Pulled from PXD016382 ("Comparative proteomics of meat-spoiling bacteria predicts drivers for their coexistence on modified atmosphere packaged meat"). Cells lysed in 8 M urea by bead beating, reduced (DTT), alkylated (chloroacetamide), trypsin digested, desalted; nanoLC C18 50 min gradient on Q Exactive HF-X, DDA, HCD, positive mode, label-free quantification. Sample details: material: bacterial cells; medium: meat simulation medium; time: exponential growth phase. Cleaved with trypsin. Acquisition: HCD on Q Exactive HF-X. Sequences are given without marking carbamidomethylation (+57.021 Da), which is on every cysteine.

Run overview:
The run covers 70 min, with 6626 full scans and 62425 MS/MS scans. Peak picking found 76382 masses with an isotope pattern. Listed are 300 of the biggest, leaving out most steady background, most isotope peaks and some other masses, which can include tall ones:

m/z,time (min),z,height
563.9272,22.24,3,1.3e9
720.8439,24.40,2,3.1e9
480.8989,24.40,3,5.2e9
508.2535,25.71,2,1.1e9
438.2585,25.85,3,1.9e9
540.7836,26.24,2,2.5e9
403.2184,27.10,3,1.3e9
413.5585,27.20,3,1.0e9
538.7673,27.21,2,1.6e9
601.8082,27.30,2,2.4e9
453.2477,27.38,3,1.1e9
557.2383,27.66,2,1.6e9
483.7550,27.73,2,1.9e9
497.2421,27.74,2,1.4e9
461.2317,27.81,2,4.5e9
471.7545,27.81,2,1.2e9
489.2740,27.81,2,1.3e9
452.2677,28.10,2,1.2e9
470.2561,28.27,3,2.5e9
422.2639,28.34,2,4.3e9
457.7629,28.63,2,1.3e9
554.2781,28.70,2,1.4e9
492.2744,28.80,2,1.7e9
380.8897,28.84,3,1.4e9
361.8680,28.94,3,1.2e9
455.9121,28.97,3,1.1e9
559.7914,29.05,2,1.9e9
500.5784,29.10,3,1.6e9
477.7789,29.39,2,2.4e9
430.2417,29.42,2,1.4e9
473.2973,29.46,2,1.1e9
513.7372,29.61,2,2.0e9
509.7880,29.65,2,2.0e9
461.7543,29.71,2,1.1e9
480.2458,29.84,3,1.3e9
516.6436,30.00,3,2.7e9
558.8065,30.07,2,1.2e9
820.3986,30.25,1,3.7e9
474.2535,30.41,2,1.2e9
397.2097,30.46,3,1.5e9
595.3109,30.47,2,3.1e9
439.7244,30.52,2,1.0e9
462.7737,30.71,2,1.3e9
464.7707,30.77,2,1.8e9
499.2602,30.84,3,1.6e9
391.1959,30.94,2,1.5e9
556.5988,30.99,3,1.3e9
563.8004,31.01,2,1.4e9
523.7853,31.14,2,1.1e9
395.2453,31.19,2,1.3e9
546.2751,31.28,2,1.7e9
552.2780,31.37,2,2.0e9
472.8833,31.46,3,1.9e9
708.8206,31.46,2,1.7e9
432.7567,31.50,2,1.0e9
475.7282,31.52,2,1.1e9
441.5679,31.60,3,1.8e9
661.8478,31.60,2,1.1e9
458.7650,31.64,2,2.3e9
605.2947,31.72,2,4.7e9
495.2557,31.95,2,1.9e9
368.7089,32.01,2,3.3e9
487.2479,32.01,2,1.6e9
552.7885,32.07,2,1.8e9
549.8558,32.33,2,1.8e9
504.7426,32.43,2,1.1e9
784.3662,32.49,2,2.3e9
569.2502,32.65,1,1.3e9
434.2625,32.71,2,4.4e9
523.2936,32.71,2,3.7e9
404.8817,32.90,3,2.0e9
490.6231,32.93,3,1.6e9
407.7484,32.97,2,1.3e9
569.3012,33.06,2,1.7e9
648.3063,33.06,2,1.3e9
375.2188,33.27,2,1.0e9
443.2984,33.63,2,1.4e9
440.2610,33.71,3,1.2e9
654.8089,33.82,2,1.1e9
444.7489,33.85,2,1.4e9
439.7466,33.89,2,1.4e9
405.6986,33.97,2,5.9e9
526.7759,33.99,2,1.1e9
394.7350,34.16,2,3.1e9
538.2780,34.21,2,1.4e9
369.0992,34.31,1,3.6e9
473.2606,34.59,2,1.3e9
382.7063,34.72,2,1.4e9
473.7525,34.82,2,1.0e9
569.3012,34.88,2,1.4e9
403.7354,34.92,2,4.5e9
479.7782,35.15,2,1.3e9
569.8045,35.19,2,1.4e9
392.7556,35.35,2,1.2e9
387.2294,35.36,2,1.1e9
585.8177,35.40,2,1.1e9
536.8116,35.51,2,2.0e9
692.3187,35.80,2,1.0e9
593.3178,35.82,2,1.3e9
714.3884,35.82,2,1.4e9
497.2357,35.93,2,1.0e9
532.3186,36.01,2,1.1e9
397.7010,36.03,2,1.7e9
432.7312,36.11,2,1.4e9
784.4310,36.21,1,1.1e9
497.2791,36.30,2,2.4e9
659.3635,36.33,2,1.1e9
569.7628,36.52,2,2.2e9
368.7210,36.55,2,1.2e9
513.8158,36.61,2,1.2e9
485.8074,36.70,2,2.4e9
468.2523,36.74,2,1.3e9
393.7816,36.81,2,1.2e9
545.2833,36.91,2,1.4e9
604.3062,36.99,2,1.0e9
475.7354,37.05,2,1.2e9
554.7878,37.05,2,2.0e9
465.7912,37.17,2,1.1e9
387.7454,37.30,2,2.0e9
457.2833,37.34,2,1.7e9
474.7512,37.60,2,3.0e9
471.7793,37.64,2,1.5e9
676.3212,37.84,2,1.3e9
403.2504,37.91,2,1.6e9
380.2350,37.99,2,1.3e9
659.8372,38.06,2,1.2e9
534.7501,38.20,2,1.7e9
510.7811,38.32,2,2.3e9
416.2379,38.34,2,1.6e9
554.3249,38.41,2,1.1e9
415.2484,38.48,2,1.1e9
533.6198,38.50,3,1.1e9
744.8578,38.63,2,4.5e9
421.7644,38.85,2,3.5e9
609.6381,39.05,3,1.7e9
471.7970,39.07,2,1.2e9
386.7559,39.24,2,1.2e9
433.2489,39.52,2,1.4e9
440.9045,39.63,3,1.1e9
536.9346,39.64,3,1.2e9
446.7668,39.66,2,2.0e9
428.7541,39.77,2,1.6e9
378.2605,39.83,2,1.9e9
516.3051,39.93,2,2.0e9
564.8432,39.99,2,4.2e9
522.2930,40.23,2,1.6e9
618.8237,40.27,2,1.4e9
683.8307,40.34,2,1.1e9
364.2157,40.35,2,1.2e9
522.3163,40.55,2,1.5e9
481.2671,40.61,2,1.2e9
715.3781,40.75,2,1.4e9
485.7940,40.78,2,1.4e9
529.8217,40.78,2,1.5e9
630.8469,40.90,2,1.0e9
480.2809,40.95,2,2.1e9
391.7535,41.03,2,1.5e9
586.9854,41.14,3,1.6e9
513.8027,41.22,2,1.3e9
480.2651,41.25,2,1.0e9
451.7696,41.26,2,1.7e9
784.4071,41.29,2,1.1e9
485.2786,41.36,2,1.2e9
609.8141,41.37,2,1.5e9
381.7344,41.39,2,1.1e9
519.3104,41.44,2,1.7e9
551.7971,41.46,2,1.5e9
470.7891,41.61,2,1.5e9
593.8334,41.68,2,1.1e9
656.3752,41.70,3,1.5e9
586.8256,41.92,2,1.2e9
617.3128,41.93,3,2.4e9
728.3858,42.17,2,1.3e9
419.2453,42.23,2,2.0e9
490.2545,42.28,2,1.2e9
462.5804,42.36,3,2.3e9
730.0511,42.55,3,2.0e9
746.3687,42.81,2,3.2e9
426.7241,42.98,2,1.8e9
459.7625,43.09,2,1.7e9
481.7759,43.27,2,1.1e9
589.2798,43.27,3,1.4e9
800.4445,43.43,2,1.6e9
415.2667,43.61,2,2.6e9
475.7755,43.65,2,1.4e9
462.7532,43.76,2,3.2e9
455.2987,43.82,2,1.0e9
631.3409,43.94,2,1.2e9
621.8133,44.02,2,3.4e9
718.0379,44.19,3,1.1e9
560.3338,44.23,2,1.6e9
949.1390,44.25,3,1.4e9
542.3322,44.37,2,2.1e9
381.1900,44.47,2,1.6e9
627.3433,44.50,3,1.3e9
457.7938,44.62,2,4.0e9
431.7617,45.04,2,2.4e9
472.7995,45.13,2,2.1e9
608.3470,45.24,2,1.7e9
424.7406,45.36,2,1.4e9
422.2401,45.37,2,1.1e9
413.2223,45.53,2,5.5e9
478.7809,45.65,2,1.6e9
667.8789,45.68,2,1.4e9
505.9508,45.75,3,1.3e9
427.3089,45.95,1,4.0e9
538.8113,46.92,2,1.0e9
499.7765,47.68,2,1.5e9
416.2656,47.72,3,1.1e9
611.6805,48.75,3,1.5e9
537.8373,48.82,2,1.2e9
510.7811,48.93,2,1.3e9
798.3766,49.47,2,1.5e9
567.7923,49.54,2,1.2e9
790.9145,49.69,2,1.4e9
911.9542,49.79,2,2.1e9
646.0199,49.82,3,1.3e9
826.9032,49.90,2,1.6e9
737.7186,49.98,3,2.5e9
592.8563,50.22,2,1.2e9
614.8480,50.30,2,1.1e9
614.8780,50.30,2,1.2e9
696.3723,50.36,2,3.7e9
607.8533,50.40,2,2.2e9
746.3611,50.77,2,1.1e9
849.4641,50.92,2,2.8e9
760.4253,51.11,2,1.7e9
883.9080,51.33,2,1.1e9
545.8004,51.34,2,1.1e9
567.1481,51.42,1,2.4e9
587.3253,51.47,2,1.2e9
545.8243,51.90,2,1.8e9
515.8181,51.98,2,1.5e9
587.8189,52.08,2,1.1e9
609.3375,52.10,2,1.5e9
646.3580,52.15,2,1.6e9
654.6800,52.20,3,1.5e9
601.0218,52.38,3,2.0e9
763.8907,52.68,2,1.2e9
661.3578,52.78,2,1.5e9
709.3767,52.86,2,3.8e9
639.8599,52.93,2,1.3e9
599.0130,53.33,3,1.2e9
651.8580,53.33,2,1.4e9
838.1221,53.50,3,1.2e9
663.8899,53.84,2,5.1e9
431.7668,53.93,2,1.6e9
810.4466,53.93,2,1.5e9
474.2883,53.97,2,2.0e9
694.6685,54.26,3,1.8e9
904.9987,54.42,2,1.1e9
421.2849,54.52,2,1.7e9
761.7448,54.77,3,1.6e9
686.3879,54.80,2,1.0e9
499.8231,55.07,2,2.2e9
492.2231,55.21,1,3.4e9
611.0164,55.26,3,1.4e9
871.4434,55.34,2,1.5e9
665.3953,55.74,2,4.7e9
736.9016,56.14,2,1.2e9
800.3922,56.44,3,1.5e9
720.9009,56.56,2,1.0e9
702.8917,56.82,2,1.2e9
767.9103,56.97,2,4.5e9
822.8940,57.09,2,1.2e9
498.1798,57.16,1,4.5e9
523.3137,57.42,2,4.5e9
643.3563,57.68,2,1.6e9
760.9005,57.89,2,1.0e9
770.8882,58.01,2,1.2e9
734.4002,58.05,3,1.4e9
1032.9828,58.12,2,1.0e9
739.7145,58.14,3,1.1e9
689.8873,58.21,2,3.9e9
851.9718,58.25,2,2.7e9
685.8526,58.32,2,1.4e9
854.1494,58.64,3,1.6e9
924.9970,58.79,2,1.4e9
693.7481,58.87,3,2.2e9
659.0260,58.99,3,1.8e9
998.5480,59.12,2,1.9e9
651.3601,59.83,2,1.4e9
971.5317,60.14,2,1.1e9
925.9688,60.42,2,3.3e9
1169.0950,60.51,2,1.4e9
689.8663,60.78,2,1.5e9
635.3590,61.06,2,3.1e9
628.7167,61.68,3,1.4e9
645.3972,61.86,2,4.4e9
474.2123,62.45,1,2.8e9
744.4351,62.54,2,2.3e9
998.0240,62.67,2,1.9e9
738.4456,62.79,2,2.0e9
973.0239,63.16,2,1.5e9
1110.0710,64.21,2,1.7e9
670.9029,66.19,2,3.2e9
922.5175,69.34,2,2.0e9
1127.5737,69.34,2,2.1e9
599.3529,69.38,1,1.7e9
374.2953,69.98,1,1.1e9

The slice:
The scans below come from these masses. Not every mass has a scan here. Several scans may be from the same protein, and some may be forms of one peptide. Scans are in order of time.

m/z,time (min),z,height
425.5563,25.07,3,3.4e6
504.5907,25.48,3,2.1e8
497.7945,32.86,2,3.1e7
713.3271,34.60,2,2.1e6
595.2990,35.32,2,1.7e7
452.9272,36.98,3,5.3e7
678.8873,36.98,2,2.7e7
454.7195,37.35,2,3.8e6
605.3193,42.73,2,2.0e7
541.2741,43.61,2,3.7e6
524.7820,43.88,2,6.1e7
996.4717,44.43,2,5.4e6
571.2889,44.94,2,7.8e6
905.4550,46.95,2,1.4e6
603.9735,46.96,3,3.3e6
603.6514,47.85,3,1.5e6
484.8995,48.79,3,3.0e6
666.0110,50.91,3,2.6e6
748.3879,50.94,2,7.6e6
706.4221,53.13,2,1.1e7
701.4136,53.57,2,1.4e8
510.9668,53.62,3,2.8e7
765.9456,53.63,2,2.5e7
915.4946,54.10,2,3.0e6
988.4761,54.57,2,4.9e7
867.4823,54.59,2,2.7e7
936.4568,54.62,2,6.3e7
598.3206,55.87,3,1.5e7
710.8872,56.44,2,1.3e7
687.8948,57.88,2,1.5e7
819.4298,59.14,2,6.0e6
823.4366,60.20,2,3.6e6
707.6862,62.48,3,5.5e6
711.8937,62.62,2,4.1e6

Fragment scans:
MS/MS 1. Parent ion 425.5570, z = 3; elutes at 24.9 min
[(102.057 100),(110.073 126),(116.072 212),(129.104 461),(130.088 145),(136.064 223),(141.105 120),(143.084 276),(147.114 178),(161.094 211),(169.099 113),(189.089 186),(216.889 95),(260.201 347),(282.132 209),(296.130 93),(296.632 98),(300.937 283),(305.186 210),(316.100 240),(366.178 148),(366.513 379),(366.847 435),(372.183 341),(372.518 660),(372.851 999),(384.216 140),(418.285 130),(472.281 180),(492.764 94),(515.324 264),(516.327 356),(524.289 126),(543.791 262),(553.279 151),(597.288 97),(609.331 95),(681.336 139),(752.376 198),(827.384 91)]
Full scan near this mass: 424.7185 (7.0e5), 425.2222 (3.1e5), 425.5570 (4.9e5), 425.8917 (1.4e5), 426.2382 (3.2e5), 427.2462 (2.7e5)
Peptide candidates: {"STGEYKHPDLK": 0.99}
Source protein: Helix-turn-helix domain-containing protein (RAK27_15050, A0AAW9JZB7)
Fragment assignments:
129.104,y1-H2O
260.201,y2
543.791,y9++
161.094,a2
189.089,b2
472.281,y4
147.114,y1
130.088,y1-NH3
110.073,imm(H)
102.057,imm(E)

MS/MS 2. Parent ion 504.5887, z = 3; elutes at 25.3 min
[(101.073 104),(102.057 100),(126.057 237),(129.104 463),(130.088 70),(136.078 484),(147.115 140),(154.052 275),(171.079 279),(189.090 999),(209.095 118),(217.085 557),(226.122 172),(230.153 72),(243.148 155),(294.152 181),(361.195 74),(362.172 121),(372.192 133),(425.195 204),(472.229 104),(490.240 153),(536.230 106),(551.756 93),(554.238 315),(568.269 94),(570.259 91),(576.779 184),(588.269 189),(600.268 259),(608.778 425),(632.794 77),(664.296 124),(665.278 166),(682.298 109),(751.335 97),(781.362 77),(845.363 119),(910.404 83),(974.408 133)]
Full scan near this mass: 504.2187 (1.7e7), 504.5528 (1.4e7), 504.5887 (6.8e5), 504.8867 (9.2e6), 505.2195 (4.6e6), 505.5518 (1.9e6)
Peptide candidates: {"QDSKKM(+15.99)LEDCLK picked at isotope +1": 0.60}
Source protein: TetR family transcriptional regulator (RAK27_01390, A0AAW9K1M7), if the peptide is right
Fragment assignments:
147.115,y1
664.296,y5
101.073,a1
130.088,y1-NH3

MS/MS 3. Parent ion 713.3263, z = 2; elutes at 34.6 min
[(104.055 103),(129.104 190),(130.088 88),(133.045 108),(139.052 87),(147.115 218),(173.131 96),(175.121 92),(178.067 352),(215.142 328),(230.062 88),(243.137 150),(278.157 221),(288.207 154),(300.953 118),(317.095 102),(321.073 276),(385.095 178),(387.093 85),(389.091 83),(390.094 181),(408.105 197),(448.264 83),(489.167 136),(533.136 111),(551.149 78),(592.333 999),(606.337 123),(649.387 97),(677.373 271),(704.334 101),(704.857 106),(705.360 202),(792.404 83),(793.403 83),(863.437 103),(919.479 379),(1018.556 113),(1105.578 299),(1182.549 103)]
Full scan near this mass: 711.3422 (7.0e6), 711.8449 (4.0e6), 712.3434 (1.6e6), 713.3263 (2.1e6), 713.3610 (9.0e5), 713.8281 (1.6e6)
Peptide candidates: {"CCSVNQASAAVMK": 0.99}
Source protein: GNAT family N-acetyltransferase (RAK27_05990, A0AAW9K4A0)
Fragment assignments:
919.479,y9
1105.578,y11
321.073,b2
677.373,y7
278.157,y2
147.115,y1
408.105,b3
129.104,y1-H2O
390.094,b3-H2O
489.167,b4-H2O
606.337,y6
1018.556,y10
133.045,a1
104.055,imm(M)
130.088,y1-NH3
448.264,y4

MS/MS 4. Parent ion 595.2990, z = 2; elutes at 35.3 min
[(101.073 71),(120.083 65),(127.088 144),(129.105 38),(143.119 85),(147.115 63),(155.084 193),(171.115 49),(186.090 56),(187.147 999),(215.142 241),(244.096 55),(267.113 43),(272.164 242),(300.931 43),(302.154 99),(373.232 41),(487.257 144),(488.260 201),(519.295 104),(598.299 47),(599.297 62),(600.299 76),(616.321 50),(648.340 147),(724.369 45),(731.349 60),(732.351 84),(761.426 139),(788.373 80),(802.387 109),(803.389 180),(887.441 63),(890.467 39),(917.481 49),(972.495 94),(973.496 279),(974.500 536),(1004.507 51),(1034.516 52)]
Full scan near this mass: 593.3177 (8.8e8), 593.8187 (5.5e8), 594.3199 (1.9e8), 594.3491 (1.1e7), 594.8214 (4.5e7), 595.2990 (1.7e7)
Peptide candidates: {"ANNELESAVSR": 0.90}
Source protein: LemA family protein (RAK27_04945, A0AAW9JR53)
Fragment assignments:
648.340,y6
761.426,y7
519.295,y5
186.090,b2
1004.507,y9
890.467,y8

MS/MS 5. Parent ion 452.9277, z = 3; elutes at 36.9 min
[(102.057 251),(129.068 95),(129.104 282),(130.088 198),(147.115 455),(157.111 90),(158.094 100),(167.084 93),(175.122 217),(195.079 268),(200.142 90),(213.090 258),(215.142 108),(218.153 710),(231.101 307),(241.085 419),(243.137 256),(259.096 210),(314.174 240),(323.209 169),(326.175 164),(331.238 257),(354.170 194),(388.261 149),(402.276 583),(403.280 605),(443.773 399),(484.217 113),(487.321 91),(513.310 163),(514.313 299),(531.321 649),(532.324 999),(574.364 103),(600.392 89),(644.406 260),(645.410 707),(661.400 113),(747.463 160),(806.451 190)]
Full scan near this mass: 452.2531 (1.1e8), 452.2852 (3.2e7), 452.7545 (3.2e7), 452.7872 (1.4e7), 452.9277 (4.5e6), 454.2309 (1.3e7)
Peptide candidates: {"SGHVITTSSVAGLK": 0.90}
Source protein: a variant or close relative of SDR family oxidoreductase (RAK27_00575, A0AAW9JKS0)
Fragment assignments:
147.115,y1
129.104,y1-H2O
130.088,y1-NH3
388.261,y4
661.400,y7
574.364,y6

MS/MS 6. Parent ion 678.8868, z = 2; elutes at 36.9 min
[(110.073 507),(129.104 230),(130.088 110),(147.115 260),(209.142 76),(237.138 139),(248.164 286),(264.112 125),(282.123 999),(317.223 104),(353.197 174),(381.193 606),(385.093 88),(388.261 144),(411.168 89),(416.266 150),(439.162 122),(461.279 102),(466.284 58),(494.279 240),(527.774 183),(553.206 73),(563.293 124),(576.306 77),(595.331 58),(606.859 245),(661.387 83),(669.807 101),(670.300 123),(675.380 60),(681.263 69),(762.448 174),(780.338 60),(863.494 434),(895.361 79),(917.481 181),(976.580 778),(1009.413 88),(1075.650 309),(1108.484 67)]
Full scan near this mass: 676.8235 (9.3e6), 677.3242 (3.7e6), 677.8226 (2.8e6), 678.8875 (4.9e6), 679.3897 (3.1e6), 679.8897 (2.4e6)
Peptide candidates: {"SGHVITTSSVAGLK": 0.99}
Source protein: a variant or close relative of SDR family oxidoreductase (RAK27_00575, A0AAW9JKS0)
Fragment assignments:
282.123,b3
976.580,y10
381.193,b4
110.073,imm(H)
863.494,y9
1075.650,y11
147.115,y1
606.859,y12++
494.279,b5
129.104,y1-H2O
762.448,y8
353.197,a4
388.261,y4
237.138,internal HV
264.112,b3-H2O
130.088,y1-NH3
317.223,y3
209.142,internal HV-CO
595.331,b6
466.284,a5

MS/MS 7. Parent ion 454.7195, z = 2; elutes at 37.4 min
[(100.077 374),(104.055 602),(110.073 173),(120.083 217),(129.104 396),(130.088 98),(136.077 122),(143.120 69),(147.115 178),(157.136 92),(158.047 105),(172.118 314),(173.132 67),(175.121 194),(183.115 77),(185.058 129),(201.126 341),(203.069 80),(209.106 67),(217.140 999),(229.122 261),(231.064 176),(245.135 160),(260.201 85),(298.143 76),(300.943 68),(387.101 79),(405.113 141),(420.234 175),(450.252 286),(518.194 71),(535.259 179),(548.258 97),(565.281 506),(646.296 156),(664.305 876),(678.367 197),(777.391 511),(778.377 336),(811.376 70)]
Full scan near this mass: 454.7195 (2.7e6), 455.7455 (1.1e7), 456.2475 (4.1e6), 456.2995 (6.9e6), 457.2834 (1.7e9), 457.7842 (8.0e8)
Peptide candidates: {"MLEDCLK": 0.99}
Source protein: TetR family transcriptional regulator (RAK27_01390, A0AAW9K1M7)
Fragment assignments:
217.140,a2
664.305,y5
104.055,imm(M)
777.391,y6
129.104,y1-H2O
535.259,y4
147.115,y1
420.234,y3
245.135,b2
646.296,y5-H2O
405.113,internal EDC
130.088,y1-NH3
260.201,y2
387.101,internal EDC-H2O

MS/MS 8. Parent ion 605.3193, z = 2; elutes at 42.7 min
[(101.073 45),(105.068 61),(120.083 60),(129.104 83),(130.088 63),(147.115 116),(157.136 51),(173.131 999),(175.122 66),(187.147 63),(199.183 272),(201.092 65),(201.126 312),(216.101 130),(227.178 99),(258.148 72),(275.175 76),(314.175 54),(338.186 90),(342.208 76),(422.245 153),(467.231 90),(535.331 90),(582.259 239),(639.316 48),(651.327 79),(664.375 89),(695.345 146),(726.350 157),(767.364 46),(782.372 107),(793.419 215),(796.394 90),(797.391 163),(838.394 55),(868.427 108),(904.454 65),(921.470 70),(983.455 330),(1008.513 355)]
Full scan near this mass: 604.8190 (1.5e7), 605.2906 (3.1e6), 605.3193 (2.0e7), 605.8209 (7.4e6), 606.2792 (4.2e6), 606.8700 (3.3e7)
Peptide candidates: {"LLDAASTEFSR": 0.98}
Source protein: TetR family transcriptional regulator (RAK27_01390, A0AAW9K1M7)
Fragment assignments:
983.455,y9
199.183,a2
797.391,y7
726.350,y6
868.427,y8
227.178,b2
342.208,b3
175.122,y1
120.083,imm(F)
639.316,y5
Likely co-fragmented peptide: SLSQEELFQK (2+, m/z 604.81): y1 147.115, b2 201.126, y2 275.175, y3 422.245, y4 535.331, y5 664.375, y6 793.419, y8 1008.513

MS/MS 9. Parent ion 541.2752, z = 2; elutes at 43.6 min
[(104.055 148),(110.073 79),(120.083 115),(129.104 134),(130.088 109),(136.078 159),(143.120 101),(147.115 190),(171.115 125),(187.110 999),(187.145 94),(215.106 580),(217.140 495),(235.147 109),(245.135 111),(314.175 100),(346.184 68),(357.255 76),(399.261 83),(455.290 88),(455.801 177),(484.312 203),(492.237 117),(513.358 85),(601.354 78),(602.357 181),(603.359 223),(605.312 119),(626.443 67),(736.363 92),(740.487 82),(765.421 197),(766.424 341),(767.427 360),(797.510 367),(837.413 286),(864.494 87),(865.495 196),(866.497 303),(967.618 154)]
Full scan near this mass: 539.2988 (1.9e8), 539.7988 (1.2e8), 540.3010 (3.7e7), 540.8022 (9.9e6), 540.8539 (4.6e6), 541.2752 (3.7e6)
Peptide candidates: {"MLTMITEDK": 0.99}
Source protein: TetR family transcriptional regulator (RAK27_01390, A0AAW9K1M7)
Fragment assignments:
217.140,a2
837.413,y7
147.115,y1
104.055,imm(M)
129.104,y1-H2O
492.237,y4
245.135,b2
130.088,y1-NH3
736.363,y6
346.184,b3
Likely co-fragmented peptide: LGLGNIRPLK (2+, m/z 540.86): b2 171.115, y3 357.255, y4 513.358, y5 626.443, y6 740.487, y7 797.510, y9 967.618

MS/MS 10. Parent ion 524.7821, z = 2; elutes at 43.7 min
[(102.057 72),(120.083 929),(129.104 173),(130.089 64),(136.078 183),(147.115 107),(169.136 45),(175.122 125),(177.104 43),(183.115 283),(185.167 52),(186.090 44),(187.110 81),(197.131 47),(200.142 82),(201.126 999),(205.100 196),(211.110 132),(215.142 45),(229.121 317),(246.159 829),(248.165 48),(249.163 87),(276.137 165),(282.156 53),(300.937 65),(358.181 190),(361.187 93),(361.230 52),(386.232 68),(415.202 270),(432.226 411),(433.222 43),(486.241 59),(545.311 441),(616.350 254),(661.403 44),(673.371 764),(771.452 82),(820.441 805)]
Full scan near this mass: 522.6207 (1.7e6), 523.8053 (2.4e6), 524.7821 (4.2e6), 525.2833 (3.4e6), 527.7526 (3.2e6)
Peptide candidates: {"EVFGAIADAR": 0.99}
Source protein: LemA family protein (RAK27_04945, A0AAW9JR53)
Fragment assignments:
201.126,a2
120.083,imm(F)
246.159,y2
820.441,y8
673.371,y7
545.311,y5
432.226,y4
229.121,b2
415.202,b4-H2O
616.350,y6
205.100,internal FG
358.181,b3-H2O
276.137,internal FGA
211.110,b2-H2O
175.122,y1
361.187,y3
102.057,a1
486.241,b5-H2O
177.104,internal FG-CO

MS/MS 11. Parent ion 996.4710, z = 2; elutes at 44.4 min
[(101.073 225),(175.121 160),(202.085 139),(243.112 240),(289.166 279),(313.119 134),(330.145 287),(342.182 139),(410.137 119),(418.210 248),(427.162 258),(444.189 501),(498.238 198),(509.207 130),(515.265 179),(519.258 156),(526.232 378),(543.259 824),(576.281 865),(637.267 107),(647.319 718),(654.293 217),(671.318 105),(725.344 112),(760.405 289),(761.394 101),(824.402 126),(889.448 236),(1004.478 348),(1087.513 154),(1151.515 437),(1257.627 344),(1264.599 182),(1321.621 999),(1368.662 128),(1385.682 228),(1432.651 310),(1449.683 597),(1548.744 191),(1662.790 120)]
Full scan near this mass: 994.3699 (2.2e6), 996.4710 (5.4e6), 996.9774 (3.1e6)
Peptide candidates: {"SNQNVQGLM(+15.99)DELAGTENR": 0.99}
Source protein: LemA family protein (RAK27_04945, A0AAW9JR53)
Fragment assignments:
1321.621,y12
576.281,y5
543.259,b5
647.319,y6
1449.683,y13
444.189,b4
1151.515,y10
526.232,b5-NH3
1004.478,y9
1257.627,y12-CH4SO
1432.651,y13-NH3
760.405,y7
330.145,b3
289.166,y2
427.162,b4-NH3
418.210,y3
243.112,internal NQ
889.448,y8
1385.682,y13-CH4SO
101.073,imm(Q)
654.293,b6-NH3
1548.744,y14
1264.599,y11
515.265,a5
175.121,y1
519.258,y4
1087.513,y10-CH4SO
202.085,b2
342.182,internal QNV
313.119,b3-NH3
824.402,b8-NH3
1662.790,y15
725.344,y13++
671.318,b6

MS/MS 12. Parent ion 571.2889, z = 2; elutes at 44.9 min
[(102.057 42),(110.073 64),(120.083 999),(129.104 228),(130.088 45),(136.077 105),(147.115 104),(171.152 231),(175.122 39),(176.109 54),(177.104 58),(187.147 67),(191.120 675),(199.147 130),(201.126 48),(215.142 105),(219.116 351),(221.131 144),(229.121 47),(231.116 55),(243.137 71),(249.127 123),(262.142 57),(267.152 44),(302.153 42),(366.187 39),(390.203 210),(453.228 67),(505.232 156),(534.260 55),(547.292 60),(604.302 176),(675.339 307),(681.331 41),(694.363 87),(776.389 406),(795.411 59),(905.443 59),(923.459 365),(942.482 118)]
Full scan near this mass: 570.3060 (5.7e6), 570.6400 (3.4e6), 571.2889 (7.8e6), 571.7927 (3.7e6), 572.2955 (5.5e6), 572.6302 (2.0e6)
Peptide candidates: {"AFFTAVDGADK": 0.99}
Source protein: LemA family protein (RAK27_04945, A0AAW9JR53)
Fragment assignments:
120.083,imm(F)
191.120,a2
776.389,y8
923.459,y9
219.116,b2
675.339,y7
129.104,y1-H2O
390.203,y4
604.302,y6
505.232,y5
221.131,internal FT-CO
249.127,internal FT
147.115,y1
453.228,y9-H2O++
905.443,y9-H2O
262.142,y2
231.116,internal FT-H2O
130.088,y1-NH3
366.187,b3

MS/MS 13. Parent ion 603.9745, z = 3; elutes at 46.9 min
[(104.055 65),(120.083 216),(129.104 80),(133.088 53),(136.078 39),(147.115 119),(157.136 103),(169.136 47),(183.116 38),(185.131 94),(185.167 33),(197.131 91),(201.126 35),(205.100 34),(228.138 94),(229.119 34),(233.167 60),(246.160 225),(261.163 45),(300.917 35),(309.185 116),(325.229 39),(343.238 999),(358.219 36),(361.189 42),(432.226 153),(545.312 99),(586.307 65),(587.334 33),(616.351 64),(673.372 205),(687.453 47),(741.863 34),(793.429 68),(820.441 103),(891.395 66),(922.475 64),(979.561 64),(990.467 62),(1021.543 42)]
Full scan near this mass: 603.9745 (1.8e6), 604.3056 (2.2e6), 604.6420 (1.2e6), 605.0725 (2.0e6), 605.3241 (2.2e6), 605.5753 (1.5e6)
Against scan 10, the neutral mass is about 761.35 Da heavier. Shared peaks include scan 10's y2, y3, y4, y5, y6, y7 and y8. Shifted by that mass: scan 10's b2 to 990.467 (b9 here).
Peptide candidates: {"GSMTQEKEVFGAIADAR": 0.99}
Source protein: LemA family protein (RAK27_04945, A0AAW9JR53)
Fragment assignments:
246.160,y2
120.083,imm(F)
673.372,y7
432.226,y4
820.441,y8
545.312,y5
891.395,b8
104.055,imm(M)
616.351,y6
990.467,b9
361.189,y3

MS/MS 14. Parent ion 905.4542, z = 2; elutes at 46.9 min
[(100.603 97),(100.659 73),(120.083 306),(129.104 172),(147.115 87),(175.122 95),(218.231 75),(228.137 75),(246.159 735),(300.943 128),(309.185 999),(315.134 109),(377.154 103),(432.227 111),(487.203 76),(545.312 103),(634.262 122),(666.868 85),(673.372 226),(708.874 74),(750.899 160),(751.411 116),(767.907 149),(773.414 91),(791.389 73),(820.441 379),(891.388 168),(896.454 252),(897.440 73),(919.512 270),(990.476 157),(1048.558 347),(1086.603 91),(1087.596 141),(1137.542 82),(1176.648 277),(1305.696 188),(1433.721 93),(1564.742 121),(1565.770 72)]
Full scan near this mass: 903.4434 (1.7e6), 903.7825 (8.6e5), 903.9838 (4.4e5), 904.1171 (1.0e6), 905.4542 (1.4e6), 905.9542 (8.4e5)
The same neutral mass as scan 13, in a different charge state and at about the same time. Recurring here: scan 13's b9, y2, y4, y5, y7 and y8.
Peptide candidates: {"GSMTQEKEVFGAIADAR": 0.99}
Source protein: LemA family protein (RAK27_04945, A0AAW9JR53)
Fragment assignments:
246.159,y2
820.441,y8
1048.558,y10
120.083,imm(F)
1176.648,y11
919.512,y9
896.454,parent-H2O++
673.372,y7
1305.696,y12
990.476,b9
767.907,y14++
634.262,b6
1564.742,b15
432.227,y4
377.154,b4
545.312,y5
175.122,y1
1137.542,b10
487.203,b5-H2O
708.874,y13-NH3++

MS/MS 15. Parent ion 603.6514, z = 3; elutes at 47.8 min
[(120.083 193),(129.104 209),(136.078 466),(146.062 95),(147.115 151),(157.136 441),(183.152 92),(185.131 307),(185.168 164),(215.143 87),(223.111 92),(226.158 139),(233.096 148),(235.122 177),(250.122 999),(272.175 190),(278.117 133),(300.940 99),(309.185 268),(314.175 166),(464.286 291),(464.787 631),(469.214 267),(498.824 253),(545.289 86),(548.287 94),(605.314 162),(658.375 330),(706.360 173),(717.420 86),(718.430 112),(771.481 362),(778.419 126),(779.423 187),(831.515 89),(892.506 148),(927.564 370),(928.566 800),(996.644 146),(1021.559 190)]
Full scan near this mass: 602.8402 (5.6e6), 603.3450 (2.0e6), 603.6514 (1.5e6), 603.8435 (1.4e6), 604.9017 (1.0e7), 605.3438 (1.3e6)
Peptide candidates: {"RFPGSIIANM(+15.99)TGFEPR": 0.90}
Source protein: LemA family protein (RAK27_04945, A0AAW9JR53)
Fragment assignments:
658.375,b6
120.083,imm(F)
272.175,y2
706.360,y6
605.314,y5
548.287,y4
545.289,b5

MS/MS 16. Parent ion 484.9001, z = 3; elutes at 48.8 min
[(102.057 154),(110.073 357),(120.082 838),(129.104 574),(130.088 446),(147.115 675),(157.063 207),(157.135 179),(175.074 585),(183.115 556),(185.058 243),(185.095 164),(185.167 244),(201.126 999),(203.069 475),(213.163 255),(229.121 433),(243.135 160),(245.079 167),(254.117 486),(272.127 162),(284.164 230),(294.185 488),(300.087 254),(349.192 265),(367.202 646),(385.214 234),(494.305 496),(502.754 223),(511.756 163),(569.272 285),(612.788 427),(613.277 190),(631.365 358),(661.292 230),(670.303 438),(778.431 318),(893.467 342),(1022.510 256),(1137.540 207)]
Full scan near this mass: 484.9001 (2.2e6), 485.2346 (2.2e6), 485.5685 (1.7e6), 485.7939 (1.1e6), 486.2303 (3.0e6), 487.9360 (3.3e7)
Peptide candidates: {"IDSDEDFHSLFK": 0.99}
Source protein: TetR family transcriptional regulator (RAK27_01390, A0AAW9K1M7)
Fragment assignments:
201.126,a2
120.082,imm(F)
147.115,y1
175.074,internal DS-CO
129.104,y1-H2O
494.305,y4
294.185,y2
203.069,internal DS
130.088,y1-NH3
670.303,y11++
229.121,b2
612.788,y10++
631.365,y5
110.073,imm(H)
893.467,y7
778.431,y6
569.272,y9++
1022.510,y8
185.058,internal DS-H2O
661.292,y11-H2O++
502.754,y8-H2O++
1137.540,y9
245.079,internal DE
511.756,y8++
102.057,imm(E)

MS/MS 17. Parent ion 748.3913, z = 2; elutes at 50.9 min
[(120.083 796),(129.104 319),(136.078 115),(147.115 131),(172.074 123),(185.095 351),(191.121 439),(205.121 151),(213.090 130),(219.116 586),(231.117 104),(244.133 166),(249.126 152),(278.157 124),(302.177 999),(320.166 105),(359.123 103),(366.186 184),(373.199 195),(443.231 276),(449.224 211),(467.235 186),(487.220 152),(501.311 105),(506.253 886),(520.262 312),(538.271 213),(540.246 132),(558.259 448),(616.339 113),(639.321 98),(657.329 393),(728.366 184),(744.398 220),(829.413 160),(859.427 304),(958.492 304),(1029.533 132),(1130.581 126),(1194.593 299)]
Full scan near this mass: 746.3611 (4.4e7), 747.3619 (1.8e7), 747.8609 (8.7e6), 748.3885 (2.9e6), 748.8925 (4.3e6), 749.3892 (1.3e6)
Compared with scan 12, this peptide measures about 354.20 Da heavier. Shared peaks include that scan's b2 and b3. Shifted by that mass: scan 12's y1 to 501.311 (y5 here), y2 to 616.339 (y6 here), y4 to 744.398 (y8 here), y5 to 859.427 (y9 here), y6 to 958.492 (y10 here).
Peptide candidates: {"AFFTAVDGADKAPSV": 0.90}
Source protein: LemA family protein (RAK27_04945, A0AAW9JR53)
Fragment assignments:
302.177,y3
120.083,imm(F)
219.116,b2
191.121,a2
185.095,internal PS
520.262,b5-H2O
958.492,y10
859.427,y9
1194.593,b12
744.398,y8
538.271,b5
449.224,b4-H2O
467.235,b4
366.186,b3
244.133,internal DK
249.126,internal FT
205.121,y2
1029.533,y11
1130.581,y12
616.339,y6
501.311,y5
320.166,internal FTA
231.117,internal FT-H2O
359.123,internal DGAD

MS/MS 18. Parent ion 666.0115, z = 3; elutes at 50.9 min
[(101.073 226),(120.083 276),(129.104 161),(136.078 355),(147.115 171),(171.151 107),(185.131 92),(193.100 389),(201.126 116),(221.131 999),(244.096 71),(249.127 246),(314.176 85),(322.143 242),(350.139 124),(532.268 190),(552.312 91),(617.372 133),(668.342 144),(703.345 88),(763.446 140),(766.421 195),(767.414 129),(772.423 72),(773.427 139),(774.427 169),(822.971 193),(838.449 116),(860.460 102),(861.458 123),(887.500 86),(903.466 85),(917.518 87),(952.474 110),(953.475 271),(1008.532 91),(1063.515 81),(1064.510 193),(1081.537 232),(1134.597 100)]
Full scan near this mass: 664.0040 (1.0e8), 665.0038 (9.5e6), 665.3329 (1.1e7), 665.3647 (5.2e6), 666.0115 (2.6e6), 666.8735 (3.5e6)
Peptide candidates: {"TFHGGTSSFGVNSVTEVLR picked at isotope +1": 0.45}
Source protein: Helix-turn-helix domain-containing protein (RAK27_15050, A0AAW9JZB7), if the peptide is right
Fragment assignments:
221.131,a2
120.083,imm(F)
249.127,b2
617.372,y5
917.518,y8

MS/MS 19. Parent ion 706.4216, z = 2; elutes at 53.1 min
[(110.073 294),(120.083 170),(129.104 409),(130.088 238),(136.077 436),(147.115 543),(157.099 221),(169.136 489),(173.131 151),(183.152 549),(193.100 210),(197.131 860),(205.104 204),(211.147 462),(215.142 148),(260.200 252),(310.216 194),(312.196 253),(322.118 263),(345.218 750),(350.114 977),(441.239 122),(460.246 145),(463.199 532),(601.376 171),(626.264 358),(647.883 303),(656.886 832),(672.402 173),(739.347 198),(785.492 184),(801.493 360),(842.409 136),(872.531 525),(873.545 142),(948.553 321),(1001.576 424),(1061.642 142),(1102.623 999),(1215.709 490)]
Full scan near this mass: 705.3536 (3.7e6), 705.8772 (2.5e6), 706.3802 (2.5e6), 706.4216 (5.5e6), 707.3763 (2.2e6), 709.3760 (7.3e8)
Peptide candidates: {"VPLTEASINNIIK": 0.99}
Source protein: TetR family transcriptional regulator (RAK27_01390, A0AAW9K1M7)
Fragment assignments:
1102.623,y10
197.131,b2
656.886,y12++
183.152,internal PL-CO
147.115,y1
872.531,y8
1215.709,y11
169.136,a2
211.147,internal PL
1001.576,y9
129.104,y1-H2O
801.493,y7
647.883,y12-H2O++
312.196,internal PLT
260.200,y2
130.088,y1-NH3
310.216,b3
601.376,y5
215.142,internal LT
441.239,internal PLTE

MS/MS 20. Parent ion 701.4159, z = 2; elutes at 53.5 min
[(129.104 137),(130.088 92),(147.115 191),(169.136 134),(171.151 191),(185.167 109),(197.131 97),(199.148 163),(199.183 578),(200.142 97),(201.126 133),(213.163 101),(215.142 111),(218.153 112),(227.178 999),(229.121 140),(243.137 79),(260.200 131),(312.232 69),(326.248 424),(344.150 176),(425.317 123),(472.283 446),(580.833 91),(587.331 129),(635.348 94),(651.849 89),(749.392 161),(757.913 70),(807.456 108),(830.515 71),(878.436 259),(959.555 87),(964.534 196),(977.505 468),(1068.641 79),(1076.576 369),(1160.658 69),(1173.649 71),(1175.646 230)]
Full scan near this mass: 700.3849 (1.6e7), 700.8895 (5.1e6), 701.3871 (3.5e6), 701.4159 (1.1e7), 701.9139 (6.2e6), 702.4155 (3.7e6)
Peptide candidates: {"LLVVVENYPDLK": 0.99}
Source protein: LemA family protein (RAK27_04945, A0AAW9JR53)
Fragment assignments:
227.178,b2
199.183,a2
977.505,y8
472.283,y4
326.248,b3
1076.576,y9
878.436,y7
1175.646,y10
171.151,internal VV-CO
147.115,y1
199.148,internal VV
749.392,y6
229.121,internal VE
129.104,y1-H2O
201.126,internal VE-CO
260.200,y2
425.317,b4
185.167,internal LV-CO
213.163,internal LV
635.348,y5
130.088,y1-NH3
312.232,internal LVV

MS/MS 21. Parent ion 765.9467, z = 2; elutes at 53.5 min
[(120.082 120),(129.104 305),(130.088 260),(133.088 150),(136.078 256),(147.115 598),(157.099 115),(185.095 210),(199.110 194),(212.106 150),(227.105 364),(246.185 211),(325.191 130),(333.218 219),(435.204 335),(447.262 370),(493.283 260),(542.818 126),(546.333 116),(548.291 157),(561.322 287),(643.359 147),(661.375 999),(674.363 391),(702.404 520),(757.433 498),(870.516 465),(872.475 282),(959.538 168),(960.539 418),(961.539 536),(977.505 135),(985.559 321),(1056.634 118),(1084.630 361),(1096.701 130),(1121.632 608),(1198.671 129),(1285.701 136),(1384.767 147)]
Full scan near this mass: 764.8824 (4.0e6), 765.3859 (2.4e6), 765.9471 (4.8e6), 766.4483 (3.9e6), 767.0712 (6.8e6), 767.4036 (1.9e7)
Peptide candidates: {"RYDLIPNLVNSVK": 0.99}
Source protein: LemA family protein (RAK27_04945, A0AAW9JR53)
Fragment assignments:
661.375,b5
147.115,y1
757.433,parent-NH3++
870.516,y8
447.262,y4
1084.630,b9
435.204,b3
985.559,b8
129.104,y1-H2O
872.475,b7
130.088,y1-NH3
493.283,b8++
136.078,imm(Y)
333.218,y3
246.185,y2
548.291,b4
212.106,internal PN
1384.767,b12
643.359,b11++
1285.701,b11
325.191,internal IPN
1198.671,b10
542.818,b9++
1056.634,a9
546.333,y5

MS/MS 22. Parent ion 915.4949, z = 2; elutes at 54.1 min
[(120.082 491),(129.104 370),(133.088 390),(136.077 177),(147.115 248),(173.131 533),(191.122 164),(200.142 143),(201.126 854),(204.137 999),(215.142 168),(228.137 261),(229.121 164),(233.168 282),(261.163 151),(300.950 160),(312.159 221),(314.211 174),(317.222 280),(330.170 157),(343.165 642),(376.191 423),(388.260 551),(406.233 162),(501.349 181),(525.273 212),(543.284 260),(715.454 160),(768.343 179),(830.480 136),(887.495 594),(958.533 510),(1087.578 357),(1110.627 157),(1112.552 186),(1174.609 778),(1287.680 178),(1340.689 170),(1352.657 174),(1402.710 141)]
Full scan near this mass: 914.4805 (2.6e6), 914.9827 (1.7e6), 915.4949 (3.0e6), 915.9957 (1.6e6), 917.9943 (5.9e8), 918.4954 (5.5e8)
Peptide candidates: no confident match

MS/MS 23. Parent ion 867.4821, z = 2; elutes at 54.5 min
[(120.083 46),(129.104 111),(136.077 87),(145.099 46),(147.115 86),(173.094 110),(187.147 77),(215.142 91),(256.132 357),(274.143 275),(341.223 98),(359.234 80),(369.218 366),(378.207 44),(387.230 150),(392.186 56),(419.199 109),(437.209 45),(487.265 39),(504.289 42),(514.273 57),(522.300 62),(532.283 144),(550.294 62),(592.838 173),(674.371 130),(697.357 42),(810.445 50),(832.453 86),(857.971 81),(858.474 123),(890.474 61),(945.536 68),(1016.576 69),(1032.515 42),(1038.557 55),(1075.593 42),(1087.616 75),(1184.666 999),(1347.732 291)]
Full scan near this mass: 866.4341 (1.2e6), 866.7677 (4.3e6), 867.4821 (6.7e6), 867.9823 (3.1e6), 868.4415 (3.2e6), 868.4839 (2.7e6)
Peptide candidates: {"TATIYPAAINTELLDK": 0.99}
Source protein: SDR family oxidoreductase (RAK27_00575, A0AAW9JKS0)
Fragment assignments:
1184.666,y11
369.218,b4-H2O
256.132,b3-H2O
1347.732,y12
274.143,b3
592.838,y11++
387.230,b4
532.283,b5-H2O
674.371,y12++
858.474,parent-H2O++
129.104,y1-H2O
173.094,b2
215.142,internal TI
136.077,imm(Y)
147.115,y1
832.453,y7
359.234,a4
187.147,internal TI-CO
1087.616,y10
1016.576,y9
945.536,y8
550.294,b5
522.300,a5
145.099,a2
378.207,internal TIY

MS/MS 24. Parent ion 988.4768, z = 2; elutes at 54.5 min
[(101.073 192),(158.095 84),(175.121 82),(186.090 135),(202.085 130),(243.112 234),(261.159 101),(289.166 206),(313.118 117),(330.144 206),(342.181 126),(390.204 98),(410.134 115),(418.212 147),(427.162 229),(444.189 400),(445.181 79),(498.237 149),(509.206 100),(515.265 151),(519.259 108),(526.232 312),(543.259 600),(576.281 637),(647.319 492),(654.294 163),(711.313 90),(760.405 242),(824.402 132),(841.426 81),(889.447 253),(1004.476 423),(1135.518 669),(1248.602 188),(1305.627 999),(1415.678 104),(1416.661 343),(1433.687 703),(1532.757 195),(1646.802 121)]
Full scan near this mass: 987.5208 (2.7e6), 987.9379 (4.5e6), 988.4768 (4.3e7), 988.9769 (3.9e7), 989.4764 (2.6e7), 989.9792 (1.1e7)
Against scan 11, the neutral mass is about 15.99 Da lighter. The peaks in common include that scan's y2, y3, y4, y5, y6, y7, y8 and y9. Moved by the same mass: scan 11's y10 to 1135.518, y11 to 1248.602, y12 to 1305.627, y13 to 1433.687, y14 to 1532.757.
Peptide candidates: {"SNQNVQGLMDELAGTENR": 0.99}
Source protein: LemA family protein (RAK27_04945, A0AAW9JR53)
Fragment assignments:
1305.627,y12
1433.687,y13
1135.518,y10
576.281,y5
543.259,b5
647.319,y6
1004.476,y9
444.189,b4
1416.661,y13-NH3
526.232,b5-NH3
889.447,y8
760.405,y7
243.112,internal NQ
427.162,b4-NH3
330.144,b3
289.166,y2
1532.757,y14
101.073,imm(Q)
1248.602,y11
654.294,b6-NH3
515.265,a5
418.212,y3
186.090,internal QG
824.402,b8-NH3
202.085,b2
342.181,internal QNV
1646.802,y15
313.118,b3-NH3
519.259,y4
1415.678,y13-H2O
711.313,b7-NH3
158.095,y1-NH3
175.121,y1
841.426,b8

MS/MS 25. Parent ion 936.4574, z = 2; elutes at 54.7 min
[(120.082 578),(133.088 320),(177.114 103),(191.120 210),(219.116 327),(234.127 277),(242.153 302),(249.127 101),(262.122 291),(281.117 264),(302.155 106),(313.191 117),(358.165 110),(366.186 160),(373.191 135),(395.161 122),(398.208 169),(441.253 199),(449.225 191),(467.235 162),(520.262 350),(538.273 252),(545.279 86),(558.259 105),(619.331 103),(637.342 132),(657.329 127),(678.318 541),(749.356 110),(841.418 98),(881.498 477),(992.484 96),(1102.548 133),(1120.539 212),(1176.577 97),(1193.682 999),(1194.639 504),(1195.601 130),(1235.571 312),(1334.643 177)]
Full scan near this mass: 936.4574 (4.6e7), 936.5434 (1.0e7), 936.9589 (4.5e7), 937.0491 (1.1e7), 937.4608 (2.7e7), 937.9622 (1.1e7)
Compared with scan 17, the neutral mass is about 376.13 Da heavier. The peaks in common include that scan's b2, b3, b4 and b5. Shifted by that mass: that scan's y3 to 678.318 (y6 here), y6 to 992.484 (y9 here), y8 to 1120.539 (y11 here), y9 to 1235.571 (y12 here), y10 to 1334.643 (y13 here).
Peptide candidates: {"AFFTAVDGADKAPSVNFD": 0.99}
Source protein: LemA family protein (RAK27_04945, A0AAW9JR53)
Fragment assignments:
120.082,imm(F)
678.318,y6
520.262,b5-H2O
219.116,b2
1235.571,y12
262.122,internal NF
234.127,internal NF-CO
281.117,y2
538.273,b5
1120.539,y11
191.120,a2
449.225,b4-H2O
1334.643,y13
398.208,internal PSVN
467.235,b4
366.186,b3
637.342,b6
395.161,y3
749.356,y7
619.331,b6-H2O
249.127,internal FT
1176.577,b12-H2O
992.484,y9
545.279,internal PSVNF

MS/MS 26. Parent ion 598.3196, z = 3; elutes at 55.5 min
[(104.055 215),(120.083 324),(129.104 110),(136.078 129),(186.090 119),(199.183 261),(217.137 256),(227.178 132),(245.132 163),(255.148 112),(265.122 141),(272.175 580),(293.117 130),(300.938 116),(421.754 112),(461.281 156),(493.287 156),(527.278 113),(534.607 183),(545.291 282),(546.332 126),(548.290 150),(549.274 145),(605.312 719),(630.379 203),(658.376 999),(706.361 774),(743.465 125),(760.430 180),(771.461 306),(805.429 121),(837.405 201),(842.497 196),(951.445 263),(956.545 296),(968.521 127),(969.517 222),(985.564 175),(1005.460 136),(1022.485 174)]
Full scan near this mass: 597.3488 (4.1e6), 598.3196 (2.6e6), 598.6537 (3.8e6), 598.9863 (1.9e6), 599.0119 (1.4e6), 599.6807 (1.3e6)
Compared with scan 15, this peptide measures about 16.00 Da lighter. The peaks in common include that scan's b5, b6, y2, y4, y5 and y6.
Peptide candidates: {"RFPGSIIANMTGFEPR": 0.99}
Source protein: LemA family protein (RAK27_04945, A0AAW9JR53)
Fragment assignments:
658.376,b6
706.361,y6
605.312,y5
272.175,y2
120.083,imm(F)
771.461,b7
956.545,b9
545.291,b5
951.445,y8
199.183,internal II-CO
217.137,internal FP-CO
104.055,imm(M)
630.379,a6
837.405,y7
842.497,b8
1022.485,y9
245.132,internal FP
548.290,y4
1005.460,y9-NH3
227.178,internal II
743.465,a7
186.090,internal AN
527.278,b5-H2O
421.754,b8++
255.148,y2-NH3

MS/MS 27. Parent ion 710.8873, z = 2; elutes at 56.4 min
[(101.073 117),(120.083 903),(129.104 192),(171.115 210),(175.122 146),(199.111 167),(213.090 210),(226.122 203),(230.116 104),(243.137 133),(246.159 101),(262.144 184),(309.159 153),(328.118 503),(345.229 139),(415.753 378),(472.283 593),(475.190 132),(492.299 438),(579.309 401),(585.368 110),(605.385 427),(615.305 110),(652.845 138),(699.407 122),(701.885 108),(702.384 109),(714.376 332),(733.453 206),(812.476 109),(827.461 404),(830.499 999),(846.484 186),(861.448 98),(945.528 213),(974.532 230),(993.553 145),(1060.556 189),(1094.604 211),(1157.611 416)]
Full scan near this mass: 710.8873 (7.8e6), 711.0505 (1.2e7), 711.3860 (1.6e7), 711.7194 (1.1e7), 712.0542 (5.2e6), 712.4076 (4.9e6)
Peptide candidates: {"PTQTFFNLPIDK": 0.99}
Source protein: TetR family transcriptional regulator (RAK27_01390, A0AAW9K1M7)
Fragment assignments:
120.083,imm(F)
472.283,y4
1094.604,y9
171.115,a2
129.104,y1-H2O
846.484,y7
262.144,y2
199.111,b2
309.159,b3-H2O
993.553,y8
699.407,y6
101.073,imm(Q)
585.368,y5
702.384,parent-H2O++ isotope
701.885,parent-H2O++

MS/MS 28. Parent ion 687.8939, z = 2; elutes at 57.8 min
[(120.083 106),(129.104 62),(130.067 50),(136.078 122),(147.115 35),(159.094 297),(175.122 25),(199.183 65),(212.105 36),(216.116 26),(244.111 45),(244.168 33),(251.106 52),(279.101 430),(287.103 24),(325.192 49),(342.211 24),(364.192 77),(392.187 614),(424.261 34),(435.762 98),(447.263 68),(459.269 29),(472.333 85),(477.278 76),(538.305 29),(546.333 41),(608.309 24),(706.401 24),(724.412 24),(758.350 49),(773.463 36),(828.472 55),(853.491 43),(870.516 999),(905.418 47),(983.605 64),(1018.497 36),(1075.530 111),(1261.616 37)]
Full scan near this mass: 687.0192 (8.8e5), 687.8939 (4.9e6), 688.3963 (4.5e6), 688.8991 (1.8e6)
Compared with scan 21, the neutral mass is about 156.11 Da lighter. Shared peaks include that scan's y1, y4, y5 and y8. Shifted by that mass: that scan's b3 to 279.101 (b2 here), b4 to 392.187 (b3 here).
Peptide candidates: {"YDLIPNLVNSVK": 0.99}
Source protein: LemA family protein (RAK27_04945, A0AAW9JR53)
Fragment assignments:
870.516,y8
392.187,b3
279.101,b2
136.078,imm(Y)
435.762,y8++
364.192,a3
447.263,y4
983.605,y9
129.104,y1-H2O
251.106,a2
325.192,internal IPN
853.491,y8-NH3
546.333,y5
212.105,internal PN
773.463,y7
147.115,y1
424.261,internal PNLV
538.305,internal PNLVN

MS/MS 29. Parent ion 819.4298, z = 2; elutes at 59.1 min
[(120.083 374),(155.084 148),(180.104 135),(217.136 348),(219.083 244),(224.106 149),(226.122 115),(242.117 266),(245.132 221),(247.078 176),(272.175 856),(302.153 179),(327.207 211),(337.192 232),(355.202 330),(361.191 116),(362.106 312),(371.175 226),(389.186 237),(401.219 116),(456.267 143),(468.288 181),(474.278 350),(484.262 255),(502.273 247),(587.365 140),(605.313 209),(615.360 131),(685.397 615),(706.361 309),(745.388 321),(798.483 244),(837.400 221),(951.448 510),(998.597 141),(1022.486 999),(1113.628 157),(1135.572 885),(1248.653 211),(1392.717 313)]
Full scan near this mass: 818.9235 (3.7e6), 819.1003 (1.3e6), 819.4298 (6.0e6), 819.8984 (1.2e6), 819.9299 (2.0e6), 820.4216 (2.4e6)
Peptide candidates: {"FPGSIIANMTGFEPR picked at isotope +1": 0.99}
Source protein: LemA family protein (RAK27_04945, A0AAW9JR53)
Fragment assignments:
1022.486,y9
1135.572,y10
272.175,y2
951.448,y8
120.083,imm(F)
474.278,a5
217.136,a2
355.202,internal PGSI
745.388,y14++
1392.717,y13
706.361,y6
242.117,internal PGS
484.262,b5-H2O
502.273,b5
389.186,b4
371.175,b4-H2O
837.400,y7
245.132,b2
1248.653,y11
605.313,y5
468.288,internal PGSII
302.153,b3
224.106,internal PGS-H2O
155.084,internal PG
587.365,a6
615.360,b6
401.219,y3
361.191,a4

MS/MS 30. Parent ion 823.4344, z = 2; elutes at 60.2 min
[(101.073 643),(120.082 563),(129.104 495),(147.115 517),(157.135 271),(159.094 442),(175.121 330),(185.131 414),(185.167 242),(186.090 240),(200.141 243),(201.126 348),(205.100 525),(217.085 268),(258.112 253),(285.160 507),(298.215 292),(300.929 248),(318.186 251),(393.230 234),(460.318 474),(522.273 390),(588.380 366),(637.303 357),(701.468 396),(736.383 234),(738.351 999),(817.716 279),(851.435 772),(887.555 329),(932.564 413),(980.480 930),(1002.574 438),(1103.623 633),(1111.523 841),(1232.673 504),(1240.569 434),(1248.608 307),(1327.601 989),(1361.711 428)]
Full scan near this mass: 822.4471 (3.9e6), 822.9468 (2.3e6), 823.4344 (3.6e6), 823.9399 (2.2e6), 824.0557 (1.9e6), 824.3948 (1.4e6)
Peptide candidates: {"VGQEETDWIQSLIK": 0.99}
Source protein: Helix-turn-helix domain-containing protein (RAK27_15050, A0AAW9JZB7)
Fragment assignments:
101.073,imm(Q)
1103.623,y9
147.115,y1
285.160,b3
1232.673,y10
129.104,a2
460.318,y4
159.094,imm(W)
1002.574,y8
1361.711,y11
701.468,y6
588.380,y5
887.555,y7
736.383,y12-H2O++
Likely co-fragmented peptide: FGISEMEITDEAFR (2+, m/z 822.89): y1 175.121, b2 205.100, b3 318.186, y3 393.230, y4 522.273, y5 637.303, y6 738.351, y7 851.435, y8 980.480, y9 1111.523, y10 1240.569, y11 1327.601

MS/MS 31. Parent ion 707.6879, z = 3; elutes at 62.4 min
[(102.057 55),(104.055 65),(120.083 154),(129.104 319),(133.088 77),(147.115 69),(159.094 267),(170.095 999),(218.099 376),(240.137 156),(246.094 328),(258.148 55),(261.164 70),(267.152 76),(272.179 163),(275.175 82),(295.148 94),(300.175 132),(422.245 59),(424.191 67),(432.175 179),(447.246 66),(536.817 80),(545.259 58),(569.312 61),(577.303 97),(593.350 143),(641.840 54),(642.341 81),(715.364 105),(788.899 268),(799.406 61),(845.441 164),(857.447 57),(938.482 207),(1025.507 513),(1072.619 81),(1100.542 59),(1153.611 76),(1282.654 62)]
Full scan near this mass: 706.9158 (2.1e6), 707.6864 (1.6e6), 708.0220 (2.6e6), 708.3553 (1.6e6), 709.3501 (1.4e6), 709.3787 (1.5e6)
Peptide candidates: no reliable match

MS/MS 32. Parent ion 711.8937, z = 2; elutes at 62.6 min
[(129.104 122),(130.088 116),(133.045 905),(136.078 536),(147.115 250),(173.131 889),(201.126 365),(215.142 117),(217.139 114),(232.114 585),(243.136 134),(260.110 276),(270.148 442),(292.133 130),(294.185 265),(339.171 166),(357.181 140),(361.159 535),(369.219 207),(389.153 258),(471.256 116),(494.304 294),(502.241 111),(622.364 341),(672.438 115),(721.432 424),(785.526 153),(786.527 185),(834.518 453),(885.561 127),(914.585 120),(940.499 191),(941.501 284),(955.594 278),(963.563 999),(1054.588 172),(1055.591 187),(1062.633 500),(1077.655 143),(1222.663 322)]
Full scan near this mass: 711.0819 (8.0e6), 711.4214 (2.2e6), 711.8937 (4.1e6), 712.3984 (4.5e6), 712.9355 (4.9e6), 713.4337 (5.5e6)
Peptide candidates: {"SLCVELVQSIFK": 0.99}
Source protein: Helix-turn-helix domain-containing protein (RAK27_15050, A0AAW9JZB7)
Fragment assignments:
963.563,y8
133.045,imm(C(cam))
173.131,a2
232.114,internal CV-CO
361.159,b3
1062.633,y9
834.518,y7
721.432,y6
201.126,b2
622.364,y5
1222.663,y10
494.304,y4
260.110,internal CV
294.185,y2
389.153,internal CVE
147.115,y1
243.136,internal EL
129.104,y1-H2O
215.142,internal EL-CO
130.088,y1-NH3
502.241,internal LCVE

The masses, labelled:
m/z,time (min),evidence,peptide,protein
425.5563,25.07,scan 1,STGEYKHPDLK,Helix-turn-helix domain-containing protein (A0AAW9JZB7)
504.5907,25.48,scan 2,QDSKKM(+15.99)LEDCLK picked at isotope +1 (uncertain),"TetR family transcriptional regulator (A0AAW9K1M7), if the peptide is right"
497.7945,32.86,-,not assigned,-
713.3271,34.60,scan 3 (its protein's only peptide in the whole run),CCSVNQASAAVMK,GNAT family N-acetyltransferase (A0AAW9K4A0) (rests on one peptide)
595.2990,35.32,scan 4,ANNELESAVSR,LemA family protein (A0AAW9JR53)
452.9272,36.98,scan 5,SGHVITTSSVAGLK,a variant or close relative of SDR family oxidoreductase (A0AAW9JKS0)
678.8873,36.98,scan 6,SGHVITTSSVAGLK,a variant or close relative of SDR family oxidoreductase (A0AAW9JKS0)
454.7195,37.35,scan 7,MLEDCLK,TetR family transcriptional regulator (A0AAW9K1M7)
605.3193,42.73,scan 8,LLDAASTEFSR,TetR family transcriptional regulator (A0AAW9K1M7)
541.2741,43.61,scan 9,MLTMITEDK,TetR family transcriptional regulator (A0AAW9K1M7)
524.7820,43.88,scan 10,EVFGAIADAR,LemA family protein (A0AAW9JR53)
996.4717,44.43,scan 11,SNQNVQGLM(+15.99)DELAGTENR,LemA family protein (A0AAW9JR53)
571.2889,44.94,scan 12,AFFTAVDGADK,LemA family protein (A0AAW9JR53)
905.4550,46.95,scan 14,GSMTQEKEVFGAIADAR,LemA family protein (A0AAW9JR53)
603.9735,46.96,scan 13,GSMTQEKEVFGAIADAR,LemA family protein (A0AAW9JR53)
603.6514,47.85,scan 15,RFPGSIIANM(+15.99)TGFEPR,LemA family protein (A0AAW9JR53)
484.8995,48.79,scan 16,IDSDEDFHSLFK,TetR family transcriptional regulator (A0AAW9K1M7)
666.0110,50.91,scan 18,TFHGGTSSFGVNSVTEVLR picked at isotope +1 (only a guess),"Helix-turn-helix domain-containing protein (A0AAW9JZB7), if the peptide is right"
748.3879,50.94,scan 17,AFFTAVDGADKAPSV,LemA family protein (A0AAW9JR53)
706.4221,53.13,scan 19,VPLTEASINNIIK,TetR family transcriptional regulator (A0AAW9K1M7)
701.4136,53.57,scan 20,LLVVVENYPDLK,LemA family protein (A0AAW9JR53)
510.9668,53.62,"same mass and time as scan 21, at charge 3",RYDLIPNLVNSVK,LemA family protein (A0AAW9JR53)
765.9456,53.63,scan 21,RYDLIPNLVNSVK,LemA family protein (A0AAW9JR53)
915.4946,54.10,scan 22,not assigned,-
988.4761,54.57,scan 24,SNQNVQGLMDELAGTENR,LemA family protein (A0AAW9JR53)
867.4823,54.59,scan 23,TATIYPAAINTELLDK,SDR family oxidoreductase (A0AAW9JKS0)
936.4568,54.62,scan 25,AFFTAVDGADKAPSVNFD,LemA family protein (A0AAW9JR53)
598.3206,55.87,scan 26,RFPGSIIANMTGFEPR,LemA family protein (A0AAW9JR53)
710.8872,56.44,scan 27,PTQTFFNLPIDK,TetR family transcriptional regulator (A0AAW9K1M7)
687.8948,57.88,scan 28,YDLIPNLVNSVK,LemA family protein (A0AAW9JR53)
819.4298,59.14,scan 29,FPGSIIANMTGFEPR picked at isotope +1,LemA family protein (A0AAW9JR53)
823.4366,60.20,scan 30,VGQEETDWIQSLIK,Helix-turn-helix domain-containing protein (A0AAW9JZB7)
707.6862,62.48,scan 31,not assigned,-
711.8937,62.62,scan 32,SLCVELVQSIFK,Helix-turn-helix domain-containing protein (A0AAW9JZB7)

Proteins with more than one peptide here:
- Scans 1, 30 and 32: 3 peptides of Helix-turn-helix domain-containing protein (RAK27_15050, A0AAW9JZB7). These scans cover residues 92-103, 170-180 and 400-413 of its 479 residues. Scan 18 may belong here too.
- Scans 4, 10, 11, 12, 13, 14, 15, 17, 20, 21, 24, 25, 26, 28 and 29: 12 peptides of LemA family protein (RAK27_04945, A0AAW9JR53). These scans cover residues 50-79, 94-134 and 155-188 of its 188 residues.
- Scans 5, 6 and 23: 2 peptides of SDR family oxidoreductase (RAK27_00575, A0AAW9JKS0) or of its close relatives.
- Scans 7, 8, 9, 16, 19 and 27: 6 peptides of TetR family transcriptional regulator (RAK27_01390, A0AAW9K1M7). These scans cover residues 2-13, 17-40, 74-80, 97-105 and 157-168 of its 214 residues. Scan 2 may belong here too.